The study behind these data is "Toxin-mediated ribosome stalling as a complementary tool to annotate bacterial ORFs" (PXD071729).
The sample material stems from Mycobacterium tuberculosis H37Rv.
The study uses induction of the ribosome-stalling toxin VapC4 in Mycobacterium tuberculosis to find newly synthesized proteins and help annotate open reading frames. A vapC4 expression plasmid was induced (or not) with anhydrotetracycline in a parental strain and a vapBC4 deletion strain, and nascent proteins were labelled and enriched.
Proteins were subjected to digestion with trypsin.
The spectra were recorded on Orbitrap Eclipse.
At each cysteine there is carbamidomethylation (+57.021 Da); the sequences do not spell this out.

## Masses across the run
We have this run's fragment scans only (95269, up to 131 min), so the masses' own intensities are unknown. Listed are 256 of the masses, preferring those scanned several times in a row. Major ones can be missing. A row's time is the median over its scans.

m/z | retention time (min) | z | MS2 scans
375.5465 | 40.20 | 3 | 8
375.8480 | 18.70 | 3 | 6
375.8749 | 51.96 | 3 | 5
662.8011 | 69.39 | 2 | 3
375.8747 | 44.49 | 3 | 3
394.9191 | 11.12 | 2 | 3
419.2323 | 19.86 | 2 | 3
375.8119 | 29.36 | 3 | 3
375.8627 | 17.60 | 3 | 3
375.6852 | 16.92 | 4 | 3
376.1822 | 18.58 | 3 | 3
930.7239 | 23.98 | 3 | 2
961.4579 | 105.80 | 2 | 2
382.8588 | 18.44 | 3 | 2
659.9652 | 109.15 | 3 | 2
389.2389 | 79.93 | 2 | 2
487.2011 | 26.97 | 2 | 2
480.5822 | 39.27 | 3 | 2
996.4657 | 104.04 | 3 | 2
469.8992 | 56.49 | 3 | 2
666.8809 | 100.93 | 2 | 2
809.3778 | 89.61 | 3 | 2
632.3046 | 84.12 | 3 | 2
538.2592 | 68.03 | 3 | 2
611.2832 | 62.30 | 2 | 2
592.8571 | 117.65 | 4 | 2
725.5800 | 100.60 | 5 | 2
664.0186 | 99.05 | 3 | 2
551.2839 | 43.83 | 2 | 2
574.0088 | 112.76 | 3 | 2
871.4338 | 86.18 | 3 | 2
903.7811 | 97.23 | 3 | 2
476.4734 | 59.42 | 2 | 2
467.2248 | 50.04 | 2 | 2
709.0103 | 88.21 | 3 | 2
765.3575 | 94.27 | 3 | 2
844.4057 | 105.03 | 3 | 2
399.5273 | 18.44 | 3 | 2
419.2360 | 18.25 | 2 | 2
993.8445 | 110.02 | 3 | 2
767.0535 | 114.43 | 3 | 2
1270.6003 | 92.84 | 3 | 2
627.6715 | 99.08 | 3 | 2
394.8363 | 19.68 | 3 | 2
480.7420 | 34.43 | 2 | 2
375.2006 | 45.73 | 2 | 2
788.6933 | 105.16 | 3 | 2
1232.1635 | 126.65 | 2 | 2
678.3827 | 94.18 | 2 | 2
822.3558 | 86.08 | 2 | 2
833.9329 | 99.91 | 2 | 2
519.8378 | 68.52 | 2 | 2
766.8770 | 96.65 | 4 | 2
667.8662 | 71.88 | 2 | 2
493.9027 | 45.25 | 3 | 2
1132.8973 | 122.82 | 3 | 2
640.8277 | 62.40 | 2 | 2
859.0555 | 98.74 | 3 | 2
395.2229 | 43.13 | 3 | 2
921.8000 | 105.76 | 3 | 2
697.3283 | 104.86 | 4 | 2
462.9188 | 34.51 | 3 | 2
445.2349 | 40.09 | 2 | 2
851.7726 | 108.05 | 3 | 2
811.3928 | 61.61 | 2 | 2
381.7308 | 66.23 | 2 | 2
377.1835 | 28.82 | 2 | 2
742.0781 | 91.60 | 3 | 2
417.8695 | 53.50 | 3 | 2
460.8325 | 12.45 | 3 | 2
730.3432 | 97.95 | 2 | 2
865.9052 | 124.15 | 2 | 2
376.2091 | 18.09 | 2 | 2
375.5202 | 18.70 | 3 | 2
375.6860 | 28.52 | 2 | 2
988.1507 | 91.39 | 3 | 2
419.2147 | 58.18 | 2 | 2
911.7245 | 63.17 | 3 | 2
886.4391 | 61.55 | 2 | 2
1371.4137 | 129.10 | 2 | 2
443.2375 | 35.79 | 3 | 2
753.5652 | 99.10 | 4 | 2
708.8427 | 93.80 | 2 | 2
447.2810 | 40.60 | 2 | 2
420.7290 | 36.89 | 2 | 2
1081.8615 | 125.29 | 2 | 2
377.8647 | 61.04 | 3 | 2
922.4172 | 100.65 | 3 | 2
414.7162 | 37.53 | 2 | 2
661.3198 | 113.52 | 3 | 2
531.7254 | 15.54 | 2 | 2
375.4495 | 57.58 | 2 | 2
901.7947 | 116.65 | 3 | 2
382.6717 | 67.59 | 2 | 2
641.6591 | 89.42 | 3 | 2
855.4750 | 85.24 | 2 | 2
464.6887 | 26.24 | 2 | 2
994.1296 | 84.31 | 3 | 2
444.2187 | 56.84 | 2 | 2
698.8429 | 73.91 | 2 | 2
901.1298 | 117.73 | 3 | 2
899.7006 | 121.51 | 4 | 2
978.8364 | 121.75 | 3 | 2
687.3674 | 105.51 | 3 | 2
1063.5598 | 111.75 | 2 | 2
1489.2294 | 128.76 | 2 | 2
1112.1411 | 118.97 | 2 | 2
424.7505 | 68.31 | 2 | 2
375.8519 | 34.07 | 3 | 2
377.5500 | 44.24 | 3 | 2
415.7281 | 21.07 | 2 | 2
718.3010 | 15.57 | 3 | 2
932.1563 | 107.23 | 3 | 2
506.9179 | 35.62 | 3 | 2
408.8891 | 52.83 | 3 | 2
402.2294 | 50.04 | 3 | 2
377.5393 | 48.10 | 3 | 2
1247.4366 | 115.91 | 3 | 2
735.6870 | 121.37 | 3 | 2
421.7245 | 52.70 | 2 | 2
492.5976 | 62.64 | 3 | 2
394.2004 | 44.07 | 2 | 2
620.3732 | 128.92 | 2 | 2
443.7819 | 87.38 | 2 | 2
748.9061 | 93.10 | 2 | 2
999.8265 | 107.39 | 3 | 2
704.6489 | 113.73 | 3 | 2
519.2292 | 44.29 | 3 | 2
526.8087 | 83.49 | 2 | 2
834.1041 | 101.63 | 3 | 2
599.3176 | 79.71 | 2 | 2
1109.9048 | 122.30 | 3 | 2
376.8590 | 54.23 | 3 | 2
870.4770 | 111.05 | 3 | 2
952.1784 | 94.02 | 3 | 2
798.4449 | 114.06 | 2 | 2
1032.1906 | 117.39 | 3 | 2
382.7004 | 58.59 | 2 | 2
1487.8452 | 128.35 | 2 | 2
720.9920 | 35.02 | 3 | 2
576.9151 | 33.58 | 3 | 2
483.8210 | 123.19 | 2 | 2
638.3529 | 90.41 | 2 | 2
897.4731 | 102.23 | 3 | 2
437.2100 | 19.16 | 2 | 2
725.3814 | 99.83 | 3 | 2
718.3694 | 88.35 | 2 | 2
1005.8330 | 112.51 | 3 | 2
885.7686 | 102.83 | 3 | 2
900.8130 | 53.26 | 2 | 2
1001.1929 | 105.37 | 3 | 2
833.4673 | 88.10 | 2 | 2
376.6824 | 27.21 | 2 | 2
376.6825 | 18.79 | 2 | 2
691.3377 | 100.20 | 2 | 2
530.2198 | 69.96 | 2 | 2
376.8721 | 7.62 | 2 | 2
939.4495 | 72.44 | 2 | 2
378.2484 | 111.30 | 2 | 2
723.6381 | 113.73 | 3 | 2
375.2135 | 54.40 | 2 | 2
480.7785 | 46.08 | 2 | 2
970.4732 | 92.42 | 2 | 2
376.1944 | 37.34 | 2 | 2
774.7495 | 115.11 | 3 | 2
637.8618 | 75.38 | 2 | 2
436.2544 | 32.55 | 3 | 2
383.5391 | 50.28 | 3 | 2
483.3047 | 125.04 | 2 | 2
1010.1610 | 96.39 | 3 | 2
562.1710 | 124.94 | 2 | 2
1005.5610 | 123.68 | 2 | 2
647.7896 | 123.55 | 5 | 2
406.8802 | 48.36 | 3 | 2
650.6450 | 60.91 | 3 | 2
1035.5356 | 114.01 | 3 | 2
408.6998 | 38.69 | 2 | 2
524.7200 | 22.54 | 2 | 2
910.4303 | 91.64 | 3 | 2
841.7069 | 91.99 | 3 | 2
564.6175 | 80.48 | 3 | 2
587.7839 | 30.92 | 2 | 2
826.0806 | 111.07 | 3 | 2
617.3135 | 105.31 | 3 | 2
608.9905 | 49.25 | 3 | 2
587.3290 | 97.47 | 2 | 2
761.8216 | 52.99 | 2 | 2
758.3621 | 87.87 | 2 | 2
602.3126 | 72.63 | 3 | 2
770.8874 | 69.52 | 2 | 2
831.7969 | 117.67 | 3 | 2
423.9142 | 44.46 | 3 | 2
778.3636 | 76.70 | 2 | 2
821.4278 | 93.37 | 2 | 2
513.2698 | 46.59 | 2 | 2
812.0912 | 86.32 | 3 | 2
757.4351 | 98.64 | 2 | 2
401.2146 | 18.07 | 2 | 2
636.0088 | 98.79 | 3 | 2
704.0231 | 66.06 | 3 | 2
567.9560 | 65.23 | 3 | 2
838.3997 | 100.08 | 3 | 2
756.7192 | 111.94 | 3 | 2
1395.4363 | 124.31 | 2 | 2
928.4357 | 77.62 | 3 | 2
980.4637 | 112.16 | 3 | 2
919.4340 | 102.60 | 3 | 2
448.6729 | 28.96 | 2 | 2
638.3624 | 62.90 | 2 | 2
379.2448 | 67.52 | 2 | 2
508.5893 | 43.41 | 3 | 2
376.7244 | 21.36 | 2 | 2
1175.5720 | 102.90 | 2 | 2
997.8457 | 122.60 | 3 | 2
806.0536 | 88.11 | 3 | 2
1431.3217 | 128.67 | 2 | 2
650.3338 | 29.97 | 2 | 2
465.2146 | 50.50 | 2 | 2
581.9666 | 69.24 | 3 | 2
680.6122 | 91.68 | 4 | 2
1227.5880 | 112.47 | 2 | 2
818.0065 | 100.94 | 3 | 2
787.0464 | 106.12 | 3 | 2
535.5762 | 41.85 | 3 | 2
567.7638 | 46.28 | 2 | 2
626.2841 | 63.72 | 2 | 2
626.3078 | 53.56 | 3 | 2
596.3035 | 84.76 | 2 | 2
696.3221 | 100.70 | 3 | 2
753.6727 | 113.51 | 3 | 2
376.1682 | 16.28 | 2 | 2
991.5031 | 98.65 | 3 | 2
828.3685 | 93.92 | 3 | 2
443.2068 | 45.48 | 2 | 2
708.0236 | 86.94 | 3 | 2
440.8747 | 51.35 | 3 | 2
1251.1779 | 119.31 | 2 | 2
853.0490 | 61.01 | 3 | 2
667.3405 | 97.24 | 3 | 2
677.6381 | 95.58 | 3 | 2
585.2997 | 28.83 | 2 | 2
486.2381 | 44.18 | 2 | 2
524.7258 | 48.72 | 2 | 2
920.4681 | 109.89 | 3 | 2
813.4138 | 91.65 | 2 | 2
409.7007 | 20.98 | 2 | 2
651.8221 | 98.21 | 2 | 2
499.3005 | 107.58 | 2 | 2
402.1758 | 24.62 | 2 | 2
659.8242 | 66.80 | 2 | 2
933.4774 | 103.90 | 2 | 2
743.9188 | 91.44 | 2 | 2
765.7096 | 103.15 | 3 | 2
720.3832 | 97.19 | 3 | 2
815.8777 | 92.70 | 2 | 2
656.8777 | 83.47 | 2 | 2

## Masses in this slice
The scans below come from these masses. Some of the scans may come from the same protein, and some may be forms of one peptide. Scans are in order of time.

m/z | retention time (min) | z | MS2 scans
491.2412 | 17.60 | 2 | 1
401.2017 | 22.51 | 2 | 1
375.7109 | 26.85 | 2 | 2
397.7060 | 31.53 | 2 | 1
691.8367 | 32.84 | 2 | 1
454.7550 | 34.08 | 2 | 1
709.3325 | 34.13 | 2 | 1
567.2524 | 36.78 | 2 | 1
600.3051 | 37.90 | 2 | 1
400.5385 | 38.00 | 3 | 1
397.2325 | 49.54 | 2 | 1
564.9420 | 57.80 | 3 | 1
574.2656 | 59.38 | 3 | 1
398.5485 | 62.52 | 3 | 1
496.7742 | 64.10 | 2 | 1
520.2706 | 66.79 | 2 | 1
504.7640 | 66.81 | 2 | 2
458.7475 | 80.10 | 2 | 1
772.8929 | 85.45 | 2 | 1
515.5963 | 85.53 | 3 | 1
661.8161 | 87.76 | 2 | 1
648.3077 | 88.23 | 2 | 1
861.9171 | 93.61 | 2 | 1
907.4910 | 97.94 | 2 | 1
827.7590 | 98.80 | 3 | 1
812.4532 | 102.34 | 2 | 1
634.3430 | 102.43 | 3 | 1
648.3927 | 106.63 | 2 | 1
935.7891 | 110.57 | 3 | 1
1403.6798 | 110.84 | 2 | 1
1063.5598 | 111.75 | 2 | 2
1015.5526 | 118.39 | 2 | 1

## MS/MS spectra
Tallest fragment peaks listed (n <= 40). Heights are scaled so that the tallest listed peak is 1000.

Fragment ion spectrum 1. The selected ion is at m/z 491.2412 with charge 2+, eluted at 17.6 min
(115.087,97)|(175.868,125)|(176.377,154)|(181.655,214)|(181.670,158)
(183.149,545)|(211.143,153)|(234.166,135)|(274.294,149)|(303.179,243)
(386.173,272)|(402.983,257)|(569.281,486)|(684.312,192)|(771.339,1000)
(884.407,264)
Fragment assignments: 183.149 = a(2); 211.143 = b(2); 303.179 = y(2); 386.173 = y(6)^2; 569.281 = y(4); 684.312 = y(5); 771.339 = y(6); 884.407 = y(7)
Best hit: PLSDHEQR
Chance of being right: 0.99
From: Probable conserved transmembrane protein (Rv2169c, O53503)

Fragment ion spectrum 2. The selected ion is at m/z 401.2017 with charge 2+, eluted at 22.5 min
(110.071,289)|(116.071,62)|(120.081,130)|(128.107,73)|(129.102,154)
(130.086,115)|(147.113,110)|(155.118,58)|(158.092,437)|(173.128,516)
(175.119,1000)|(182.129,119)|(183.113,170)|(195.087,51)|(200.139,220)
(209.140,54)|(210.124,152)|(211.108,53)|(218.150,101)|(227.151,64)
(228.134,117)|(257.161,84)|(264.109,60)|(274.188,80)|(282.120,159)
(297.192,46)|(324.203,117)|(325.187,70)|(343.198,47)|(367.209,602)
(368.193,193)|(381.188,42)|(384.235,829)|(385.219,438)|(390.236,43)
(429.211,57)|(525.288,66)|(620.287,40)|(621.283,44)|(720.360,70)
Fragment assignments: no assignments
Best hit: none found

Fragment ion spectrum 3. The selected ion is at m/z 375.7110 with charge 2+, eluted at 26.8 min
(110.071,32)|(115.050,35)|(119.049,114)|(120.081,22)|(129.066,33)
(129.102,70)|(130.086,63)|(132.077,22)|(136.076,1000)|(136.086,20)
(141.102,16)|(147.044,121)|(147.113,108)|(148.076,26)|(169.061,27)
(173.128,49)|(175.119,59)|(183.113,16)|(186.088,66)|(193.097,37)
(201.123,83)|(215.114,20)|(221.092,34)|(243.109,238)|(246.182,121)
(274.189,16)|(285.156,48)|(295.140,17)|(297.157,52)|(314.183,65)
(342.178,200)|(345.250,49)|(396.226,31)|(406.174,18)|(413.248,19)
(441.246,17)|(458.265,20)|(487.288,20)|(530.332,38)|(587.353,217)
Fragment assignments: 115.050 = GG internal; 129.102 = y(1)-H2O; 130.086 = y(1)-NH3; 136.076 = imm Y; 147.113 = y(1); 186.088 = GQ internal; 193.097 = a(2); 221.092 = b(2); 243.109 = GGQ internal; 246.182 = y(2); 285.156 = GQV internal; 342.178 = GGQV internal; 345.250 = y(3); 406.174 = b(4); 530.332 = y(5); 587.353 = y(6)
Best hit: YGGQVVK
Chance of being right: 0.99
From: Large ribosomal subunit protein bL27 (rpmA, P9WHB3)

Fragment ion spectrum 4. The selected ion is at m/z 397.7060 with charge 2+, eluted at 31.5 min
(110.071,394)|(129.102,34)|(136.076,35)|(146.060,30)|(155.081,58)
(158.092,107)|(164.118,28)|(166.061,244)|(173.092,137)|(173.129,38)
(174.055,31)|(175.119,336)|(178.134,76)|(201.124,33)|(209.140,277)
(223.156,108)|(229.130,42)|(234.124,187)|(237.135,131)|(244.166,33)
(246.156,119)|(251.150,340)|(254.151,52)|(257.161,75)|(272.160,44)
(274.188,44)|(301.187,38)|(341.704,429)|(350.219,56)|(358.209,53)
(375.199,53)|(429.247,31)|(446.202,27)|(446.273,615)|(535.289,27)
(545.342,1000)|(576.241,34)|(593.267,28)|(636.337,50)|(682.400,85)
Fragment assignments: 129.102 = y(1)-H2O; 244.166 = y(2); 301.187 = y(3); 535.289 = y(5); 636.337 = y(6)
Best hit: GTTSFGPK
Chance of being right: 0.90
From: DUF190 domain-containing protein (Rv3071, P95087)
Probable co-eluting peptide: IHVATVR [z=2] - 175.119 = y(1); 251.150 = b(2); 274.188 = y(2); 350.219 = b(3); 446.273 = y(4); 545.342 = y(5); 682.400 = y(6)

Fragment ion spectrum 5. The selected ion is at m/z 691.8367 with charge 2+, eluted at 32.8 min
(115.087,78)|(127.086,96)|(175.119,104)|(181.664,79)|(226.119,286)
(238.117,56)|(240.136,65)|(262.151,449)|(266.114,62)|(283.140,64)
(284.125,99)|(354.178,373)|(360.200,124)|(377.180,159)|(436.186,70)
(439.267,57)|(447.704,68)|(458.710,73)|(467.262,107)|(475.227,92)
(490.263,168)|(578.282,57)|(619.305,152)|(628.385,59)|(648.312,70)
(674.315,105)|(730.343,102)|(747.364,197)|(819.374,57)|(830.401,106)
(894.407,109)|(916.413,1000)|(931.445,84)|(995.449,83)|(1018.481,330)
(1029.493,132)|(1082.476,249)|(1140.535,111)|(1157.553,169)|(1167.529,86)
Fragment assignments: 175.119 = y(1); 226.119 = b(2); 354.178 = b(3); 360.200 = y(3); 439.267 = a(4); 458.710 = y(8)^2; 467.262 = b(4); 475.227 = y(4); 916.413 = y(8); 1029.493 = y(9); 1140.535 = y(10)-NH3; 1157.553 = y(10)
Best hit: PQQLPQTDDQGR
Chance of being right: 0.99
From: DUF190 domain-containing protein (Rv3071, P95087)

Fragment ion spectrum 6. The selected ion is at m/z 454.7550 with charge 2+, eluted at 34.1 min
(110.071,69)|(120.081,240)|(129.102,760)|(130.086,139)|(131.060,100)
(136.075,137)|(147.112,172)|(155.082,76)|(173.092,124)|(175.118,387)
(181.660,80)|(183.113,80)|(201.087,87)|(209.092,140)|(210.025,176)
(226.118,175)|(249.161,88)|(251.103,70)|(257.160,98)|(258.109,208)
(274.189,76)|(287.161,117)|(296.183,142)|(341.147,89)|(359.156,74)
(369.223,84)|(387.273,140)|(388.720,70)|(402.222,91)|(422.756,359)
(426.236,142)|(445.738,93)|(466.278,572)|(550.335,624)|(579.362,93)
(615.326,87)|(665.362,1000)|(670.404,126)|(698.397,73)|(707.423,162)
Fragment assignments: no assignments
Best hit: no confident match
Several fragments fit a peptide of similar m/z: AEGALPPPR [z=2] - 175.118 = y(1); 201.087 = b(2); 258.109 = b(3); 369.223 = y(3); 466.278 = y(4); 579.362 = y(5); 707.423 = y(7)

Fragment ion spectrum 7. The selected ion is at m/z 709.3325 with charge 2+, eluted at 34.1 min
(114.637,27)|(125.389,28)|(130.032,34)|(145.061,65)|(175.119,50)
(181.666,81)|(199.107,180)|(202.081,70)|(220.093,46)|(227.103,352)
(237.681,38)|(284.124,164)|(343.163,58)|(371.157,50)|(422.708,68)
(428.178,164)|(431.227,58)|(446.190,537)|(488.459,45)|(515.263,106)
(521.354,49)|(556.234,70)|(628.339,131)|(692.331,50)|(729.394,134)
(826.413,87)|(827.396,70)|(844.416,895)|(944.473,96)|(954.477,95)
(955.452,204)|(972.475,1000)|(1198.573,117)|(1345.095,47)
Fragment assignments: 145.061 = y(2)-H2O; 199.107 = PE-CO internal; 202.081 = y(3)-H2O; 220.093 = y(3); 227.103 = PE internal; 284.124 = PEG internal; 371.157 = PEGS internal; 422.708 = b(7)^2; 428.178 = y(5)-H2O; 446.190 = y(5); 515.263 = b(4); 556.234 = y(6)-H2O; 628.339 = b(5); 729.394 = b(6); 826.413 = b(7)-H2O; 827.396 = b(7)-NH3; 844.416 = b(7); 954.477 = b(8)-H2O; 955.452 = b(8)-NH3; 972.475 = b(8); 1198.573 = b(10)
Best hit: QRTELTDQPEGSG
Chance of being right: 0.99
From: Cysteine dioxygenase (Rv1065, O53413)

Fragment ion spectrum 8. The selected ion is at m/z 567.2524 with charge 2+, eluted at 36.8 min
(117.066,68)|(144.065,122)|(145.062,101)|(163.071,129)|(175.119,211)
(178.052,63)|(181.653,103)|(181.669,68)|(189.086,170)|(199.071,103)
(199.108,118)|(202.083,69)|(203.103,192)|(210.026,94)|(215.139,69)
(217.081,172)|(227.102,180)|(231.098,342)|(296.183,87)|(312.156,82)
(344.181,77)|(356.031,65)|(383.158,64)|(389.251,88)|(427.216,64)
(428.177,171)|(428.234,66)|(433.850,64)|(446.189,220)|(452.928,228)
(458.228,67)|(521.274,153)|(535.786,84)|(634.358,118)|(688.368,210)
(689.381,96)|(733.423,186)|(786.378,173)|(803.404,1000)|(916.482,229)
Compared with scan 7, this peptide measures about 284.16 Da lighter. Shared peaks include scan 7's y(5). Moved by the same mass: scan 7's b(4) to 231.098 (b(2) here), b(5) to 344.181 (b(3) here).
Fragment assignments: 145.062 = y(2)-H2O; 163.071 = y(2); 202.083 = y(3)-H2O; 203.103 = a(2); 231.098 = b(2); 344.181 = b(3); 427.216 = b(4)-H2O; 428.177 = y(5)-H2O; 446.189 = y(5); 458.228 = LTDQ internal
Best hit: TELTDQPEGSG
Chance of being right: 0.90
From: Cysteine dioxygenase (Rv1065, O53413)

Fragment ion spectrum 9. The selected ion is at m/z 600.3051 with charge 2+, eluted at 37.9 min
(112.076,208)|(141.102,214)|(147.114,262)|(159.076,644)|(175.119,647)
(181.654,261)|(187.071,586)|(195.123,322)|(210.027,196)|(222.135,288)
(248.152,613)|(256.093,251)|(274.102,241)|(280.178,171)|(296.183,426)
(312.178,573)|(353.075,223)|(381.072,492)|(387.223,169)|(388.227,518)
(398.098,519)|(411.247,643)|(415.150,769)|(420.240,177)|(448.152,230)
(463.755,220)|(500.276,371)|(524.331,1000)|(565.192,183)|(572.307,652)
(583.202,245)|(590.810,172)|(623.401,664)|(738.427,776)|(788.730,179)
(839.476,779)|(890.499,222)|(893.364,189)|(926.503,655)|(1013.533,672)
Fragment assignments: 159.076 = a(2); 175.119 = y(1); 187.071 = b(2); 256.093 = b(3)-H2O; 274.102 = b(3); 312.178 = y(2); 411.247 = y(3); 420.240 = y(7)^2; 463.755 = y(8)^2; 524.331 = y(4); 623.401 = y(5); 738.427 = y(6); 839.476 = y(7); 926.503 = y(8); 1013.533 = y(9)
Best hit: DASSTDVIVHR
Chance of being right: 0.99
From: Dioxygenase (Rv0913c, I6Y551)

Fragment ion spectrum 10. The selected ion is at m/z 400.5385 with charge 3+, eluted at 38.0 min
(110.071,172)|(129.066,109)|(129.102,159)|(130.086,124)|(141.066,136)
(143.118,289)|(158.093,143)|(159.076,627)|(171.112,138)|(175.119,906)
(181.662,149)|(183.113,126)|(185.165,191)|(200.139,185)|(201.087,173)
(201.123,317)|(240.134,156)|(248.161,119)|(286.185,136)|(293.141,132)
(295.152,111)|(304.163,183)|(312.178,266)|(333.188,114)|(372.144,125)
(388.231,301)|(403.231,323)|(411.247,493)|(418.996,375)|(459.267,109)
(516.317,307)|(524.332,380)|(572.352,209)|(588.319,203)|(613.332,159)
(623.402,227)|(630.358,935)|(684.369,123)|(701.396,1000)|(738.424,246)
Same neutral mass as scan 9, at another charge and at about the same time. Recurring here: scan 9's y(1), y(2), y(3), y(4), y(5) and y(6).
Fragment assignments: 110.071 = imm H; 158.093 = y(1)-NH3; 159.076 = a(2); 175.119 = y(1); 295.152 = y(2)-NH3; 312.178 = y(2); 411.247 = y(3); 524.332 = y(4); 623.402 = y(5); 738.424 = y(6)
Best hit: DASSTDVIVHR
Chance of being right: 0.99
From: Dioxygenase (Rv0913c, I6Y551)
Probable co-eluting peptide: VANLVER [z=2] - 171.112 = b(2); 304.163 = y(2); 403.231 = y(3); 516.317 = y(4); 630.358 = y(5); 701.396 = y(6)

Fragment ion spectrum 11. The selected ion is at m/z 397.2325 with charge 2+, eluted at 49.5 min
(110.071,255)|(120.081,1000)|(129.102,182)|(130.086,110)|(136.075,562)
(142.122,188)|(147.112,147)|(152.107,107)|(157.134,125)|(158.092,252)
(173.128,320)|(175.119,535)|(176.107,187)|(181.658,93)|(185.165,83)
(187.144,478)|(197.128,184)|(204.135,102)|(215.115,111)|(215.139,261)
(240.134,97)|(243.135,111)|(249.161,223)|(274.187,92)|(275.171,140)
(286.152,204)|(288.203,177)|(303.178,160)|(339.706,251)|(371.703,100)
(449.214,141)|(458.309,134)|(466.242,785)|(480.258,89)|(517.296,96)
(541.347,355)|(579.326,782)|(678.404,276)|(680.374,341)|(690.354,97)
Fragment assignments: 136.075 = imm Y; 158.092 = y(1)-NH3; 175.119 = y(1); 187.144 = a(2); 197.128 = b(2)-H2O; 215.115 = y(2)-NH3; 215.139 = b(2); 286.152 = y(3)-NH3; 303.178 = y(3); 449.214 = y(4)-NH3; 466.242 = y(4); 579.326 = y(5); 680.374 = y(6)
Best hit: LTIYAGR
Chance of being right: 0.98
From: DUF190 domain-containing protein (Rv3071, P95087)

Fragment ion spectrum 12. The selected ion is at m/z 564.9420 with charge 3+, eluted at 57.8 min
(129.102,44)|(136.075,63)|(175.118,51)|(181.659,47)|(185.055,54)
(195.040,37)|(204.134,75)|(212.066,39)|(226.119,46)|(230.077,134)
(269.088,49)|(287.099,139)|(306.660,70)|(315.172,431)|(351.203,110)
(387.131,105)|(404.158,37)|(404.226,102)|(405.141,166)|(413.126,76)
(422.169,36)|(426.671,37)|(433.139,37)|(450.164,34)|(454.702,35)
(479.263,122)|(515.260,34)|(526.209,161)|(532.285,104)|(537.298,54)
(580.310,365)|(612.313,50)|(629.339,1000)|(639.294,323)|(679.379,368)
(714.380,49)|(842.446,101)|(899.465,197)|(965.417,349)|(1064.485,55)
Fragment assignments: 175.118 = y(1); 226.119 = PQ internal; 306.660 = y(5)-NH3^2; 315.172 = y(5)^2; 404.226 = y(3); 413.126 = b(3); 454.702 = b(8)^2; 515.260 = y(4)-NH3; 526.209 = b(4); 532.285 = y(4); 612.313 = y(5)-NH3; 629.339 = y(5); 639.294 = b(5); 842.446 = y(8); 965.417 = b(9); 1064.485 = b(10)
Best hit: CDHLLPDGGVPQTQR
Chance of being right: 0.99
From: Cysteine dioxygenase (Rv1065, O53413)
Probable co-eluting peptide: DNGYVTGAFGK [z=2] - 204.134 = y(2); 230.077 = b(2); 287.099 = b(3); 351.203 = y(3); 450.164 = b(4); 479.263 = y(5); 580.310 = y(6); 679.379 = y(7); 899.465 = y(9)

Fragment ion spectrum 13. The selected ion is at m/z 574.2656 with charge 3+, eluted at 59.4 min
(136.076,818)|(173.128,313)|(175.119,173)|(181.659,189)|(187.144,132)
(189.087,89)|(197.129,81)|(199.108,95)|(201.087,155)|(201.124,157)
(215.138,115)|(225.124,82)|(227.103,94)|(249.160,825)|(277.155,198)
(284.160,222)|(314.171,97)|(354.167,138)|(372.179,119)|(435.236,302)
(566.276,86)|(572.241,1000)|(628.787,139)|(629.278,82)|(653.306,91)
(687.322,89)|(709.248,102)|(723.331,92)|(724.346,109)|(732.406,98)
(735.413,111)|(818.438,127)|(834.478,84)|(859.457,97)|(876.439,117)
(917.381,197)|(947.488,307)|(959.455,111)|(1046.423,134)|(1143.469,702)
Fragment assignments: 136.076 = imm Y; 173.128 = LS-CO internal; 175.119 = y(1); 187.144 = TL-CO internal; 189.087 = ST internal; 197.129 = TL-H2O internal; 199.108 = PE-CO internal; 201.124 = LS internal; 215.138 = TL internal; 227.103 = PE internal; 249.160 = a(2); 277.155 = b(2); 435.236 = y(3); 572.241 = y(9)^2; 628.787 = y(10)^2; 687.322 = y(5); 709.248 = PEDDDH internal; 917.381 = y(7); 1046.423 = y(8); 1143.469 = y(9)
Best hit: YLSTLPEDDDHPYR
Chance of being right: 0.99
From: Dioxygenase (Rv0913c, I6Y551)

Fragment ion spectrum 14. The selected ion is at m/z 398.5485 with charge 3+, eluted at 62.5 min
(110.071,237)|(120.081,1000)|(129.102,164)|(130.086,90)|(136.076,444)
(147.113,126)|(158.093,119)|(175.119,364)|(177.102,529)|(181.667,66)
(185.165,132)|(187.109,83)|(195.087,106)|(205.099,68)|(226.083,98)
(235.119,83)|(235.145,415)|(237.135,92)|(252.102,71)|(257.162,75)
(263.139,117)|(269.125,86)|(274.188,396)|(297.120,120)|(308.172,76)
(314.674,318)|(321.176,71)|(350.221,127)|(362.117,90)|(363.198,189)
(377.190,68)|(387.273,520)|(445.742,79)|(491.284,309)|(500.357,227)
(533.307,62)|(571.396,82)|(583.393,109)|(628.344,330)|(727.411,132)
Fragment assignments: 110.071 = imm H; 120.081 = imm F; 129.102 = y(1)-H2O; 130.086 = y(1)-NH3; 136.076 = imm Y; 147.113 = y(1); 177.102 = a(2); 195.087 = HG internal; 205.099 = b(2); 235.145 = VY-CO internal; 237.135 = y(5)-H2O^2; 263.139 = VY internal; 308.172 = HGL internal; 314.674 = y(6)^2; 321.176 = y(3); 445.742 = y(8)^2; 491.284 = y(5); 628.344 = y(6); 727.411 = y(7)
Best hit: GFVYVHGLSSK
Chance of being right: 0.99
From: Argininosuccinate synthase (argG, P9WPW7)

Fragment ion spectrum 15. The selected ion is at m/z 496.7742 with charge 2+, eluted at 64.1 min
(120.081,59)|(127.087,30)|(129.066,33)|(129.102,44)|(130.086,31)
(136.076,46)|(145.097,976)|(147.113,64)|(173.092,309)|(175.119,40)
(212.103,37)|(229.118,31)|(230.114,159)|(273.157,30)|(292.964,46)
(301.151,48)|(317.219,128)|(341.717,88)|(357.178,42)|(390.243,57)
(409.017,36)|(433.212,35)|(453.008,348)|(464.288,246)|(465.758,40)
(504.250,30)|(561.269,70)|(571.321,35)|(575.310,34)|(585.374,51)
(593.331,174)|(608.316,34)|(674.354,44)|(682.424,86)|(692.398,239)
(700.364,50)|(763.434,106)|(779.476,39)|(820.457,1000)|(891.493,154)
Fragment assignments: 120.081 = imm F; 129.066 = AG internal; 129.102 = y(1)-H2O; 130.086 = y(1)-NH3; 145.097 = a(2); 147.113 = y(1); 173.092 = b(2); 212.103 = b(3)-H2O; 229.118 = VE internal; 230.114 = b(3); 273.157 = a(4); 301.151 = b(4); 317.219 = y(3); 357.178 = GAVE internal; 433.212 = VEFG internal; 464.288 = y(4); 593.331 = y(5); 692.398 = y(6); 763.434 = y(7); 820.457 = y(8); 891.493 = y(9)
Best hit: TAGAVEFGIK
Chance of being right: 0.99
From: Large ribosomal subunit protein bL27 (rpmA, P9WHB3)

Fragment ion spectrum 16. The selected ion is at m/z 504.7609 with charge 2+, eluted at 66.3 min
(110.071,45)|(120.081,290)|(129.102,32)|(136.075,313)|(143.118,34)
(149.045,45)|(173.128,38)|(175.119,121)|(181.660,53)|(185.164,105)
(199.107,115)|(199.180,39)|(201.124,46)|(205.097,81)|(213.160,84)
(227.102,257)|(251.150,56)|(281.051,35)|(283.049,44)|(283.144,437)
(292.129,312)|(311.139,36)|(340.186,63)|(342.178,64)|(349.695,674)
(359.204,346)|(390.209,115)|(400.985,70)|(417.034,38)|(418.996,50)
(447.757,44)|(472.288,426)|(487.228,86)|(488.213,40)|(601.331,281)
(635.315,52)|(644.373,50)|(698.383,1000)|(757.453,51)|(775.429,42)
Fragment assignments: 120.081 = imm F; 136.075 = imm Y; 175.119 = y(1); 199.107 = PE-CO internal; 227.102 = PE internal; 283.144 = a(2); 311.139 = b(2); 340.186 = PEI internal; 342.178 = y(3)-NH3; 349.695 = y(6)^2; 359.204 = y(3); 472.288 = y(4); 601.331 = y(5); 698.383 = y(6)
Best hit: FYPEIPSR
Chance of being right: 0.99
From: Dioxygenase (Rv0913c, I6Y551)

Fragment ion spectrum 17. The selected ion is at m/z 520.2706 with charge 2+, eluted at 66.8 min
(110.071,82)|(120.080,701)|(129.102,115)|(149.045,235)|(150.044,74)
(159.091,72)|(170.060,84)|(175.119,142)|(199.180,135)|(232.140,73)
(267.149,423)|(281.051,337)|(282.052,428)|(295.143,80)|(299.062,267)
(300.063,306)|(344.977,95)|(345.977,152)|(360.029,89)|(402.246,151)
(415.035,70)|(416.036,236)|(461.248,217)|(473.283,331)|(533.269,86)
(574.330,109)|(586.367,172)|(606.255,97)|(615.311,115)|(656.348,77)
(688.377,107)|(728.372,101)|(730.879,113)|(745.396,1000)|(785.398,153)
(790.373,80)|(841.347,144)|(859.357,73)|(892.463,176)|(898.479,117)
Fragment assignments: 120.080 = imm F; 175.119 = y(1); 232.140 = y(2); 267.149 = a(2); 295.143 = b(2); 461.248 = y(4); 574.330 = y(5); 688.377 = y(6); 728.372 = y(7)-NH3; 745.396 = y(7); 892.463 = y(8)
Best hit: FFGNLTQGR
Chance of being right: 0.99
From: PGL/p-HBAD biosynthesis rhamnosyltransferase (Rv2962c, P9WN09)

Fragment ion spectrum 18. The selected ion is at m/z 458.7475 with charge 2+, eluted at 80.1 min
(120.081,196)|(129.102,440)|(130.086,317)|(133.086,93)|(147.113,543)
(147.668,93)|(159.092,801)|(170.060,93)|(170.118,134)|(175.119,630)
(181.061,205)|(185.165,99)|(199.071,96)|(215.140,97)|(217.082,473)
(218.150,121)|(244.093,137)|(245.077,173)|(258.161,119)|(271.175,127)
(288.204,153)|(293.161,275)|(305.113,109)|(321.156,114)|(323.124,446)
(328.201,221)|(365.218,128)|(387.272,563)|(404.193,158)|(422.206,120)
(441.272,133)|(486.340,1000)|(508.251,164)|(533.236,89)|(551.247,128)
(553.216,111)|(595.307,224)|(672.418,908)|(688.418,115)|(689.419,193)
Fragment assignments: 159.092 = imm W; 175.119 = y(1); 217.082 = a(2); 245.077 = b(2); 271.175 = y(2)-NH3; 288.204 = y(2); 328.201 = y(5)-NH3^2; 387.272 = y(3); 486.340 = y(4); 672.418 = y(5)
Best hit: DEWVVLR
Chance of being right: 0.99
From: Probable acyl-CoA dehydrogenase FadE6 (fadE6, P95228)

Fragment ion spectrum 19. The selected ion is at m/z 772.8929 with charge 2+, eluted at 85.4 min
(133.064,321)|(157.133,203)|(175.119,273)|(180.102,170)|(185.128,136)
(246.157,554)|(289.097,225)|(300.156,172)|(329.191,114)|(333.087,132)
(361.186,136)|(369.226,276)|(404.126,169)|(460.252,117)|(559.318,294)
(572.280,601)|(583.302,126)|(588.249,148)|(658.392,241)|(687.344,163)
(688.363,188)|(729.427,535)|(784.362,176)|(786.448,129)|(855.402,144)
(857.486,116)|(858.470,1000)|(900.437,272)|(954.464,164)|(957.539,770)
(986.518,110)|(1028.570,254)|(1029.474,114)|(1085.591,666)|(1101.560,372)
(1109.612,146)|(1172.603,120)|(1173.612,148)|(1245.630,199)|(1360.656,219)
Fragment assignments: 157.133 = a(2); 175.119 = y(1); 185.128 = b(2); 246.157 = y(2); 289.097 = CGA internal; 300.156 = b(3); 333.087 = DCG internal; 361.186 = y(3); 404.126 = DCGA internal; 460.252 = y(4); 559.318 = y(5); 588.249 = b(6); 658.392 = y(6); 729.427 = y(7); 858.470 = y(8); 957.539 = y(9); 1028.570 = y(10); 1085.591 = y(11); 1245.630 = y(12); 1360.656 = y(13)
Best hit: ALDCGAVEAVVVDAR
Chance of being right: 0.99
From: Argininosuccinate synthase (argG, P9WPW7)
Probable co-eluting peptide: IM[Oxidation]GASITSDGFHMVAPDPNGER [z=3] - 572.280 = y(5); 784.362 = y(7); 855.402 = y(8); 954.464 = y(9)

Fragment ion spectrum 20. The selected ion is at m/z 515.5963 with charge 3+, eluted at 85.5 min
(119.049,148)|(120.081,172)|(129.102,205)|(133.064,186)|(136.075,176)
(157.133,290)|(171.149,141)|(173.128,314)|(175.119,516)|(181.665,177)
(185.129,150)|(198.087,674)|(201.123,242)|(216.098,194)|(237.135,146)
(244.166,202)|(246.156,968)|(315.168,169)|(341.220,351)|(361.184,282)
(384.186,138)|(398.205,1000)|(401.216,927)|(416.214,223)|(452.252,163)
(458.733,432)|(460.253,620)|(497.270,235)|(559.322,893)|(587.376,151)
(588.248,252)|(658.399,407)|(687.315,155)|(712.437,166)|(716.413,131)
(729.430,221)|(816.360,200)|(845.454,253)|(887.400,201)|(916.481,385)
Same neutral mass as scan 19, in a different charge state and at about the same time. The peaks in common include scan 19's b(6), y(1), y(2), y(3), y(4), y(5), y(6) and y(7).
Fragment assignments: 157.133 = a(2); 175.119 = y(1); 185.129 = b(2); 246.156 = y(2); 361.184 = y(3); 460.253 = y(4); 559.322 = y(5); 588.248 = b(6); 658.399 = y(6); 687.315 = b(7); 729.430 = y(7); 816.360 = b(8); 887.400 = b(9)
Best hit: ALDCGAVEAVVVDAR
Chance of being right: 0.99
From: Argininosuccinate synthase (argG, P9WPW7)

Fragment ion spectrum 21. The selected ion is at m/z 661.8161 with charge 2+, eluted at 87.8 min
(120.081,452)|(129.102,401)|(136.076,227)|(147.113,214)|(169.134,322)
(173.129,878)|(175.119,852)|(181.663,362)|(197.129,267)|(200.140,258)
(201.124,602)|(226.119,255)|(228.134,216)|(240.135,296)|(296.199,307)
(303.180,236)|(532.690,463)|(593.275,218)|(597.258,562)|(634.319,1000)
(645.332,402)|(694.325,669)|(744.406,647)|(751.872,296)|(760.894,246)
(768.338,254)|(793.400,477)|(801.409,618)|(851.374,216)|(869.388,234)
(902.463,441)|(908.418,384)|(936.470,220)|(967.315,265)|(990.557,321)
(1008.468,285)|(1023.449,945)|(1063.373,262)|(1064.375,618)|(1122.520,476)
Fragment assignments: 173.129 = a(2); 175.119 = y(1); 201.124 = b(2); 593.275 = y(5); 694.325 = y(6); 793.400 = y(7); 801.409 = b(8); 908.418 = y(8); 1023.449 = y(9); 1122.520 = y(10)
Best hit: SLVDDVTAMTDR
Chance of being right: 0.99
From: DUF190 domain-containing protein (Rv3071, P95087)

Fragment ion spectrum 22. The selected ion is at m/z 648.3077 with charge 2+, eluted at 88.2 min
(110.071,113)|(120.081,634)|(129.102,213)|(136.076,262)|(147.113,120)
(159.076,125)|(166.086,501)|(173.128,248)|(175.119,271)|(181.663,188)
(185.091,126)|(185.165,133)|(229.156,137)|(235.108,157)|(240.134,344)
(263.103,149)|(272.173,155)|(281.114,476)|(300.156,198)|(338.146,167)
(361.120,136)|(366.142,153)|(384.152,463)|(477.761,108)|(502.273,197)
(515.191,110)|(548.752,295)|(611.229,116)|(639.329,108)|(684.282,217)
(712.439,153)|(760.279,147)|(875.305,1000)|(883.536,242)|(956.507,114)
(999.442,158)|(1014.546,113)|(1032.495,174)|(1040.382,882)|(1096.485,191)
Fragment assignments: no assignments
Best hit: unassigned

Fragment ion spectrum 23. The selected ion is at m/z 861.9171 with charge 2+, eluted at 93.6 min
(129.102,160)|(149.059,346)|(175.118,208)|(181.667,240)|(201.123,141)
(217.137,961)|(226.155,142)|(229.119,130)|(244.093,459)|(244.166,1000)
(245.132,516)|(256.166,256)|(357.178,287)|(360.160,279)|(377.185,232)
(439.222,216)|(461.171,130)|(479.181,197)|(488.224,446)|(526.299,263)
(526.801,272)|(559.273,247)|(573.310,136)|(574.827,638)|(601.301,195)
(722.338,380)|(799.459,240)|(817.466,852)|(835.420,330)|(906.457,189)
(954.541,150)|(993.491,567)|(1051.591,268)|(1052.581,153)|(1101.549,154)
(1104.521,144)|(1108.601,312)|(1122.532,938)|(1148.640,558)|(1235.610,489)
Fragment assignments: 129.102 = y(1)-H2O; 201.123 = LD-CO internal; 217.137 = a(2); 226.155 = y(2)-H2O; 229.119 = LD internal; 244.093 = DQ internal; 244.166 = y(2); 245.132 = b(2); 357.178 = LDQ internal; 360.160 = b(3); 479.181 = YAED internal; 559.273 = y(5); 573.310 = a(5); 601.301 = b(5); 722.338 = y(6); 835.420 = y(7); 906.457 = y(8); 993.491 = y(9); 1104.521 = y(10)-H2O; 1122.532 = y(10); 1235.610 = b(11)
Best hit: MLDQIESALYAEDPK
Chance of being right: 0.99
From: Probable conserved transmembrane protein (Rv2169c, O53503)

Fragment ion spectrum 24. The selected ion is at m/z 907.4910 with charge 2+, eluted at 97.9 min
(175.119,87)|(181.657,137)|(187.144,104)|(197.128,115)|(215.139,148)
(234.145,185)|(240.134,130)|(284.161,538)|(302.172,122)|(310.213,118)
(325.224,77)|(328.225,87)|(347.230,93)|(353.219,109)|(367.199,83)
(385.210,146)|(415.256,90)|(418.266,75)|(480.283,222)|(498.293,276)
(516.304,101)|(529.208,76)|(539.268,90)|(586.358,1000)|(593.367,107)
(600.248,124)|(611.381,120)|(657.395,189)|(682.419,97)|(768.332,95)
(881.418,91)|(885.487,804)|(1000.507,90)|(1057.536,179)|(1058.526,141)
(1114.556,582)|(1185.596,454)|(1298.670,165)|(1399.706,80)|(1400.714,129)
Fragment assignments: 187.144 = TL-CO internal; 197.128 = TL-H2O internal; 215.139 = TL internal; 234.145 = y(2); 240.134 = APA internal; 284.161 = b(3)-H2O; 302.172 = b(3); 310.213 = TLL-H2O internal; 328.225 = TLL internal; 347.230 = y(3); 353.219 = PAAI internal; 415.256 = b(4); 418.266 = y(4); 498.293 = b(5)-H2O; 516.304 = b(5); 539.268 = PMAPAA internal; 586.358 = y(6); 611.381 = b(6)-H2O; 657.395 = y(7); 682.419 = b(7)-H2O; 885.487 = y(9); 1000.507 = y(10); 1057.536 = y(11); 1114.556 = y(12); 1185.596 = y(13); 1298.670 = y(14)
Best hit: STLLTLAGGDPMAPAAISK
Chance of being right: 0.99
From: Probable acyl-CoA dehydrogenase FadE6 (fadE6, P95228)

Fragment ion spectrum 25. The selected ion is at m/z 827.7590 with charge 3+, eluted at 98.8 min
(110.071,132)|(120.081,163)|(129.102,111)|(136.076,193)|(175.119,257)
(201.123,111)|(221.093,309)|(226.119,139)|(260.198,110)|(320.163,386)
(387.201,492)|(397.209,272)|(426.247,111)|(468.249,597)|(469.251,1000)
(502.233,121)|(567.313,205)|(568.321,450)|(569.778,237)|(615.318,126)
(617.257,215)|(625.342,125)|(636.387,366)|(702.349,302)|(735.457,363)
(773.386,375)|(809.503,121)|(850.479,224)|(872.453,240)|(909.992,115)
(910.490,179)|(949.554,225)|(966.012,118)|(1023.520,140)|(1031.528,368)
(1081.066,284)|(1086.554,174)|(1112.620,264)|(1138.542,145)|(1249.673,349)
Fragment assignments: 110.071 = imm H; 136.076 = imm Y; 175.119 = y(1); 221.093 = b(2); 320.163 = b(3); 426.247 = y(4); 625.342 = y(11)^2; 636.387 = y(6); 735.457 = y(7); 850.479 = y(8); 909.992 = y(16)^2; 910.490 = y(16)^2 M+1; 949.554 = y(9); 1031.528 = y(18)^2; 1081.066 = y(19)^2; 1112.620 = y(10); 1249.673 = y(11)
Best hit: YGVVDQNNELVHYVDVPLPGPR at M+1
Chance of being right: 0.99
From: Dioxygenase (Rv0913c, I6Y551)

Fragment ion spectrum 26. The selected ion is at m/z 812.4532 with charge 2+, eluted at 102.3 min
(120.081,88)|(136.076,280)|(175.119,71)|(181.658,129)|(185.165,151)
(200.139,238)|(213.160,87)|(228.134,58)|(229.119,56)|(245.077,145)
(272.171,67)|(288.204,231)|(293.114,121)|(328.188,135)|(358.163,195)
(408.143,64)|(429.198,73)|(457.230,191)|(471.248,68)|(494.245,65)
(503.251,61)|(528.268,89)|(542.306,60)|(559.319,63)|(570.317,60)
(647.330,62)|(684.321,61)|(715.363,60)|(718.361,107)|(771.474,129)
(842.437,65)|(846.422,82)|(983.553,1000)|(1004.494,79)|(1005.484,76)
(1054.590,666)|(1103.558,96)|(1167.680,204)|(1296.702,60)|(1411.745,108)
Fragment assignments: 175.119 = y(1); 185.165 = a(2); 213.160 = b(2); 229.119 = LD internal; 245.077 = DE internal; 288.204 = y(2); 328.188 = b(3); 358.163 = LDE internal; 429.198 = DEIA internal; 457.230 = b(4); 471.248 = LDEI internal; 559.319 = y(5); 570.317 = b(5); 771.474 = y(7); 983.553 = y(9); 1054.590 = y(10); 1167.680 = y(11); 1411.745 = y(13)
Best hit: VLDEIAPDLVVGDLR
Chance of being right: 0.99
From: PGL/p-HBAD biosynthesis rhamnosyltransferase (Rv2962c, P9WN09)

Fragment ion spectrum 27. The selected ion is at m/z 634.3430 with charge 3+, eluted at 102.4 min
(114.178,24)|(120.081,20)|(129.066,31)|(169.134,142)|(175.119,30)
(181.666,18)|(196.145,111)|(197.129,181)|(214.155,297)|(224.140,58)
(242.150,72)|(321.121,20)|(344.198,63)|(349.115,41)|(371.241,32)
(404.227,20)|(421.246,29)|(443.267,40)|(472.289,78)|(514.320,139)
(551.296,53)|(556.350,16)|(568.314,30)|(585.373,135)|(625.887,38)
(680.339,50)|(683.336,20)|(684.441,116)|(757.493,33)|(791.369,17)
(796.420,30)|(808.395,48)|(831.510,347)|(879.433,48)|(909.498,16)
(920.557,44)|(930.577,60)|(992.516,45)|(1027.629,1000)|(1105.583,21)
Fragment assignments: 120.081 = imm F; 175.119 = y(1); 404.227 = y(4); 551.296 = y(5); 680.339 = y(6); 683.336 = b(7); 791.369 = y(7)-NH3; 796.420 = b(8); 808.395 = y(7); 879.433 = y(8); 909.498 = b(9); 992.516 = y(9)
Best hit: AASPVEQIIIAQEFTAGR
Chance of being right: 0.90
From: Probable acyl-CoA dehydrogenase FadE6 (fadE6, P95228)
Probable co-eluting peptide: QIPVFVLTPVR [z=2] - 242.150 = b(2); 371.241 = y(3); 472.289 = y(4); 585.373 = y(5); 684.441 = y(6); 831.510 = y(7); 930.577 = y(8); 1027.629 = y(9)

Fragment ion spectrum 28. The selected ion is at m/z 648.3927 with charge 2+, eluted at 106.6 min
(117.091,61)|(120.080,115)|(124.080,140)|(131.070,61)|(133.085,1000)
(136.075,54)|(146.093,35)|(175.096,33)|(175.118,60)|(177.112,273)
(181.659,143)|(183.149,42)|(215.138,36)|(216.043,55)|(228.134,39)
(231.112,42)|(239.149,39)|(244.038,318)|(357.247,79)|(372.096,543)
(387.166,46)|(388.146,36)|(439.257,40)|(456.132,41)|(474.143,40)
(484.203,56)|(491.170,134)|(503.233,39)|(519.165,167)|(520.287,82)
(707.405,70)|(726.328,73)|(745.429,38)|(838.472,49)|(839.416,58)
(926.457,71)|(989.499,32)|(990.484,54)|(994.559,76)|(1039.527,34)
Fragment assignments: no assignments
Best hit: no peptide assigned

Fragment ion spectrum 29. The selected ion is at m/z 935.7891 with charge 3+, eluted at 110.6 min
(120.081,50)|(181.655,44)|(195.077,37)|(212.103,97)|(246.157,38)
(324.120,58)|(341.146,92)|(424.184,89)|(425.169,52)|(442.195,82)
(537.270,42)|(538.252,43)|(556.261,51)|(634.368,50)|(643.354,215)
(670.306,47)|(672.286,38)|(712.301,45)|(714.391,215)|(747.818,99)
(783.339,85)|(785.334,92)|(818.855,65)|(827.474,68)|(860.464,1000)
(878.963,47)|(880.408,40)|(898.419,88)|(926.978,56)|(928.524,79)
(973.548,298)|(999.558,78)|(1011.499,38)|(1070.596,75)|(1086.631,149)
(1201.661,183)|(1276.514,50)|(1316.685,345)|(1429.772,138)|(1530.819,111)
Fragment assignments: 120.081 = imm F; 643.354 = y(6); 672.286 = b(7); 714.391 = y(7); 827.474 = y(8); 928.524 = y(9); 999.558 = y(10); 1070.596 = y(11); 1276.514 = b(13)
Best hit: ALDDAGESSSDVEFAAAVAATLAPATAQR
Chance of being right: 0.90
From: Probable acyl-CoA dehydrogenase FadE6 (fadE6, P95228)
Probable co-eluting peptide: NPETLDDLLPEAFAVAR [z=2] - 212.103 = b(2); 246.157 = y(2); 341.146 = b(3); 442.195 = b(4); 634.368 = y(6); 670.306 = b(6); 785.334 = b(7); 860.464 = y(8); 898.419 = b(8); 973.548 = y(9); 1011.499 = b(9); 1086.631 = y(10); 1201.661 = y(11); 1316.685 = y(12); 1429.772 = y(13); 1530.819 = y(14)

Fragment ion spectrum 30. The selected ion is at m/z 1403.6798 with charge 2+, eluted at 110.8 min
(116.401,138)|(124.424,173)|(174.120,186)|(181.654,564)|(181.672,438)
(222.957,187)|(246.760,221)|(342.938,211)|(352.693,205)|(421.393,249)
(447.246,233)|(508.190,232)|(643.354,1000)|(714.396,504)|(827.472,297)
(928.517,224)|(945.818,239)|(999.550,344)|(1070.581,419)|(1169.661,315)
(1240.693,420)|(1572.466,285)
Fragment assignments: 643.354 = y(6); 714.396 = y(7); 827.472 = y(8); 928.517 = y(9); 999.550 = y(10); 1070.581 = y(11); 1169.661 = y(12); 1240.693 = y(13)
Best hit: ALDDAGESSSDVEFAAAVAATLAPATAQR at M+1
Chance of being right: 0.90
From: Probable acyl-CoA dehydrogenase FadE6 (fadE6, P95228)

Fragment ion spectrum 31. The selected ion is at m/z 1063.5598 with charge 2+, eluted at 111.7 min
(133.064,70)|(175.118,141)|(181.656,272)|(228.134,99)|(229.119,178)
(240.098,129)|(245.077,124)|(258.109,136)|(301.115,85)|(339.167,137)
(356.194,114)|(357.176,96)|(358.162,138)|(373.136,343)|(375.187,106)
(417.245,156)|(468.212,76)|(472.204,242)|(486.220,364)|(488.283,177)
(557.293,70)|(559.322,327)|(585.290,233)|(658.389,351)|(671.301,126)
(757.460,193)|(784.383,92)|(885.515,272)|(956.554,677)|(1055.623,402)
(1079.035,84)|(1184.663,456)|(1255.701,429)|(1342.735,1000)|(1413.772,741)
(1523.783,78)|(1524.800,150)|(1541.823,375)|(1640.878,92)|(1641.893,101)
Fragment assignments: 175.118 = y(1); 228.134 = QV internal; 229.119 = b(2); 240.098 = EQ-H2O internal; 245.077 = DE internal; 258.109 = EQ internal; 339.167 = EQV-H2O internal; 356.194 = QVQ internal; 357.176 = EQV internal; 358.162 = b(3); 373.136 = DEQ internal; 417.245 = y(3); 468.212 = b(4)-H2O; 472.204 = DEQV internal; 486.220 = b(4); 488.283 = y(4); 557.293 = a(5); 559.322 = y(5); 585.290 = b(5); 658.389 = y(6); 757.460 = y(7); 784.383 = b(7); 885.515 = y(8); 956.554 = y(9); 1055.623 = y(10); 1184.663 = y(11); 1255.701 = y(12); 1342.735 = y(13); 1413.772 = y(14); 1524.800 = y(15)-NH3; 1541.823 = y(15)
Best hit: IDEQVQASAEVAQVVAALER
Chance of being right: 0.99
From: Conserved alanine and leucine rich protein (Rv2714, I6YA29)

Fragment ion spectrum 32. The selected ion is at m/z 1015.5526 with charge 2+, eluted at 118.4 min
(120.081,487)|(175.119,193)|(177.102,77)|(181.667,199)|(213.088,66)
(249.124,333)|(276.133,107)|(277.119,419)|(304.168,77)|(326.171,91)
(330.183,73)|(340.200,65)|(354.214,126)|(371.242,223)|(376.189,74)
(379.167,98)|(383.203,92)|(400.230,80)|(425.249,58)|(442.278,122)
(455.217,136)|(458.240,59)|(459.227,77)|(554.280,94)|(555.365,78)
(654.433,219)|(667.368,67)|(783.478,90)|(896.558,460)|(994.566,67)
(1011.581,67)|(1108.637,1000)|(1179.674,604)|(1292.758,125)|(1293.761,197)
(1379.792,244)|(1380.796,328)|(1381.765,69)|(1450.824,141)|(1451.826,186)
Fragment assignments: 120.081 = imm F; 175.119 = y(1); 213.088 = PD internal; 249.124 = a(2); 276.133 = GFA internal; 277.119 = b(2); 304.168 = VGF internal; 326.171 = PDL internal; 354.214 = y(3)-NH3; 371.242 = y(3); 376.189 = b(3); 425.249 = y(4)-NH3; 442.278 = y(4); 455.217 = PDLE internal; 554.280 = PDLEV internal; 555.365 = y(5); 654.433 = y(6); 667.368 = PDLEVL internal; 783.478 = y(7); 896.558 = y(8); 994.566 = y(9)-NH3; 1011.581 = y(9); 1108.637 = y(10); 1179.674 = y(11); 1292.758 = y(12); 1293.761 = y(12) M+1; 1379.792 = y(13); 1380.796 = y(13) M+1; 1450.824 = y(14); 1451.826 = y(14) M+1
Best hit: FEVGFASLAPDLEVLAPVR
Chance of being right: 0.99
From: Argininosuccinate synthase (argG, P9WPW7)

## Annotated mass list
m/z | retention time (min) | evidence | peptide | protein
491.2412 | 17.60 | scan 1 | PLSDHEQR | Probable conserved transmembrane protein (O53503)
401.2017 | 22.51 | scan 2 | no label | -
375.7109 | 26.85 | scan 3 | YGGQVVK | rpmA
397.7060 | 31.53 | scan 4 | GTTSFGPK | DUF190 domain-containing protein (P95087)
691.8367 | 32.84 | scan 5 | PQQLPQTDDQGR | DUF190 domain-containing protein (P95087)
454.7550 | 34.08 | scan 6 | no label | -
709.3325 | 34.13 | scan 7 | QRTELTDQPEGSG | Cysteine dioxygenase (O53413)
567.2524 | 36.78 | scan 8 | TELTDQPEGSG | Cysteine dioxygenase (O53413)
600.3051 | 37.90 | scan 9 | DASSTDVIVHR | Dioxygenase (I6Y551)
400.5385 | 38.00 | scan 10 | DASSTDVIVHR | Dioxygenase (I6Y551)
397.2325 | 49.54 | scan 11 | LTIYAGR | DUF190 domain-containing protein (P95087)
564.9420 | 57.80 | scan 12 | CDHLLPDGGVPQTQR | Cysteine dioxygenase (O53413)
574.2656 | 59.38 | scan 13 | YLSTLPEDDDHPYR | Dioxygenase (I6Y551)
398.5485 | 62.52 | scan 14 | GFVYVHGLSSK | argG
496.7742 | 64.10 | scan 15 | TAGAVEFGIK | rpmA
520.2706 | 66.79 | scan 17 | FFGNLTQGR | Rv2962c
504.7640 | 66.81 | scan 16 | FYPEIPSR | Dioxygenase (I6Y551)
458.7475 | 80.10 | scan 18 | DEWVVLR | fadE6
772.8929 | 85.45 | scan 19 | ALDCGAVEAVVVDAR | argG
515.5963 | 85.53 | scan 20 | ALDCGAVEAVVVDAR | argG
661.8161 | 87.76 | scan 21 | SLVDDVTAMTDR | DUF190 domain-containing protein (P95087)
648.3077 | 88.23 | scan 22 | no label | -
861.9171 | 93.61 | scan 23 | MLDQIESALYAEDPK | Probable conserved transmembrane protein (O53503)
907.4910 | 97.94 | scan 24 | STLLTLAGGDPMAPAAISK | fadE6
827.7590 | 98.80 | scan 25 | YGVVDQNNELVHYVDVPLPGPR at M+1 | Dioxygenase (I6Y551)
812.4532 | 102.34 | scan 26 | VLDEIAPDLVVGDLR | Rv2962c
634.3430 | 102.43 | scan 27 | AASPVEQIIIAQEFTAGR | fadE6
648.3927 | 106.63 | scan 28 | no label | -
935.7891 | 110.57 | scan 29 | ALDDAGESSSDVEFAAAVAATLAPATAQR | fadE6
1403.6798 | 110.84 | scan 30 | ALDDAGESSSDVEFAAAVAATLAPATAQR at M+1 | fadE6
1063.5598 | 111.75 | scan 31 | IDEQVQASAEVAQVVAALER | Conserved alanine and leucine rich protein (I6YA29)
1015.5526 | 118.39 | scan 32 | FEVGFASLAPDLEVLAPVR | argG

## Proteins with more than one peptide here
- Scans 1 and 23: 2 peptides of Probable conserved transmembrane protein (Rv2169c, O53503). These scans cover residues 2-24 of its 134 residues.
- Scans 3 and 15: 2 peptides of Large ribosomal subunit protein bL27 (rpmA, P9WHB3). These scans cover residues 26-32 and 63-72 of its 86 residues.
- Scans 4, 5, 11 and 21: 4 peptides of DUF190 domain-containing protein (Rv3071, P95087). These scans cover residues 47-54, 84-95, 128-134 and 232-243 of its 369 residues.
- Scans 7, 8 and 12: 3 peptides of Cysteine dioxygenase (Rv1065, O53413). These scans cover residues 41-55 and 176-188 of its 188 residues.
- Scans 9, 10, 13, 16 and 25: 4 peptides of Dioxygenase (Rv0913c, I6Y551). These scans cover residues 9-22, 134-144, 210-231 and 266-273 of its 502 residues.
- Scans 14, 19, 20 and 32: 3 peptides of Argininosuccinate synthase (argG, P9WPW7). These scans cover residues 51-65, 128-146 and 380-390 of its 398 residues.
- Scans 17 and 26: 2 peptides of PGL/p-HBAD biosynthesis rhamnosyltransferase (Rv2962c, P9WN09). These scans cover residues 104-112 and 129-143 of its 449 residues.
- Scans 18, 24, 27, 29 and 30: 4 peptides of Probable acyl-CoA dehydrogenase FadE6 (fadE6, P95228). These scans cover residues 162-168, 277-305, 412-429 and 644-662 of its 731 residues.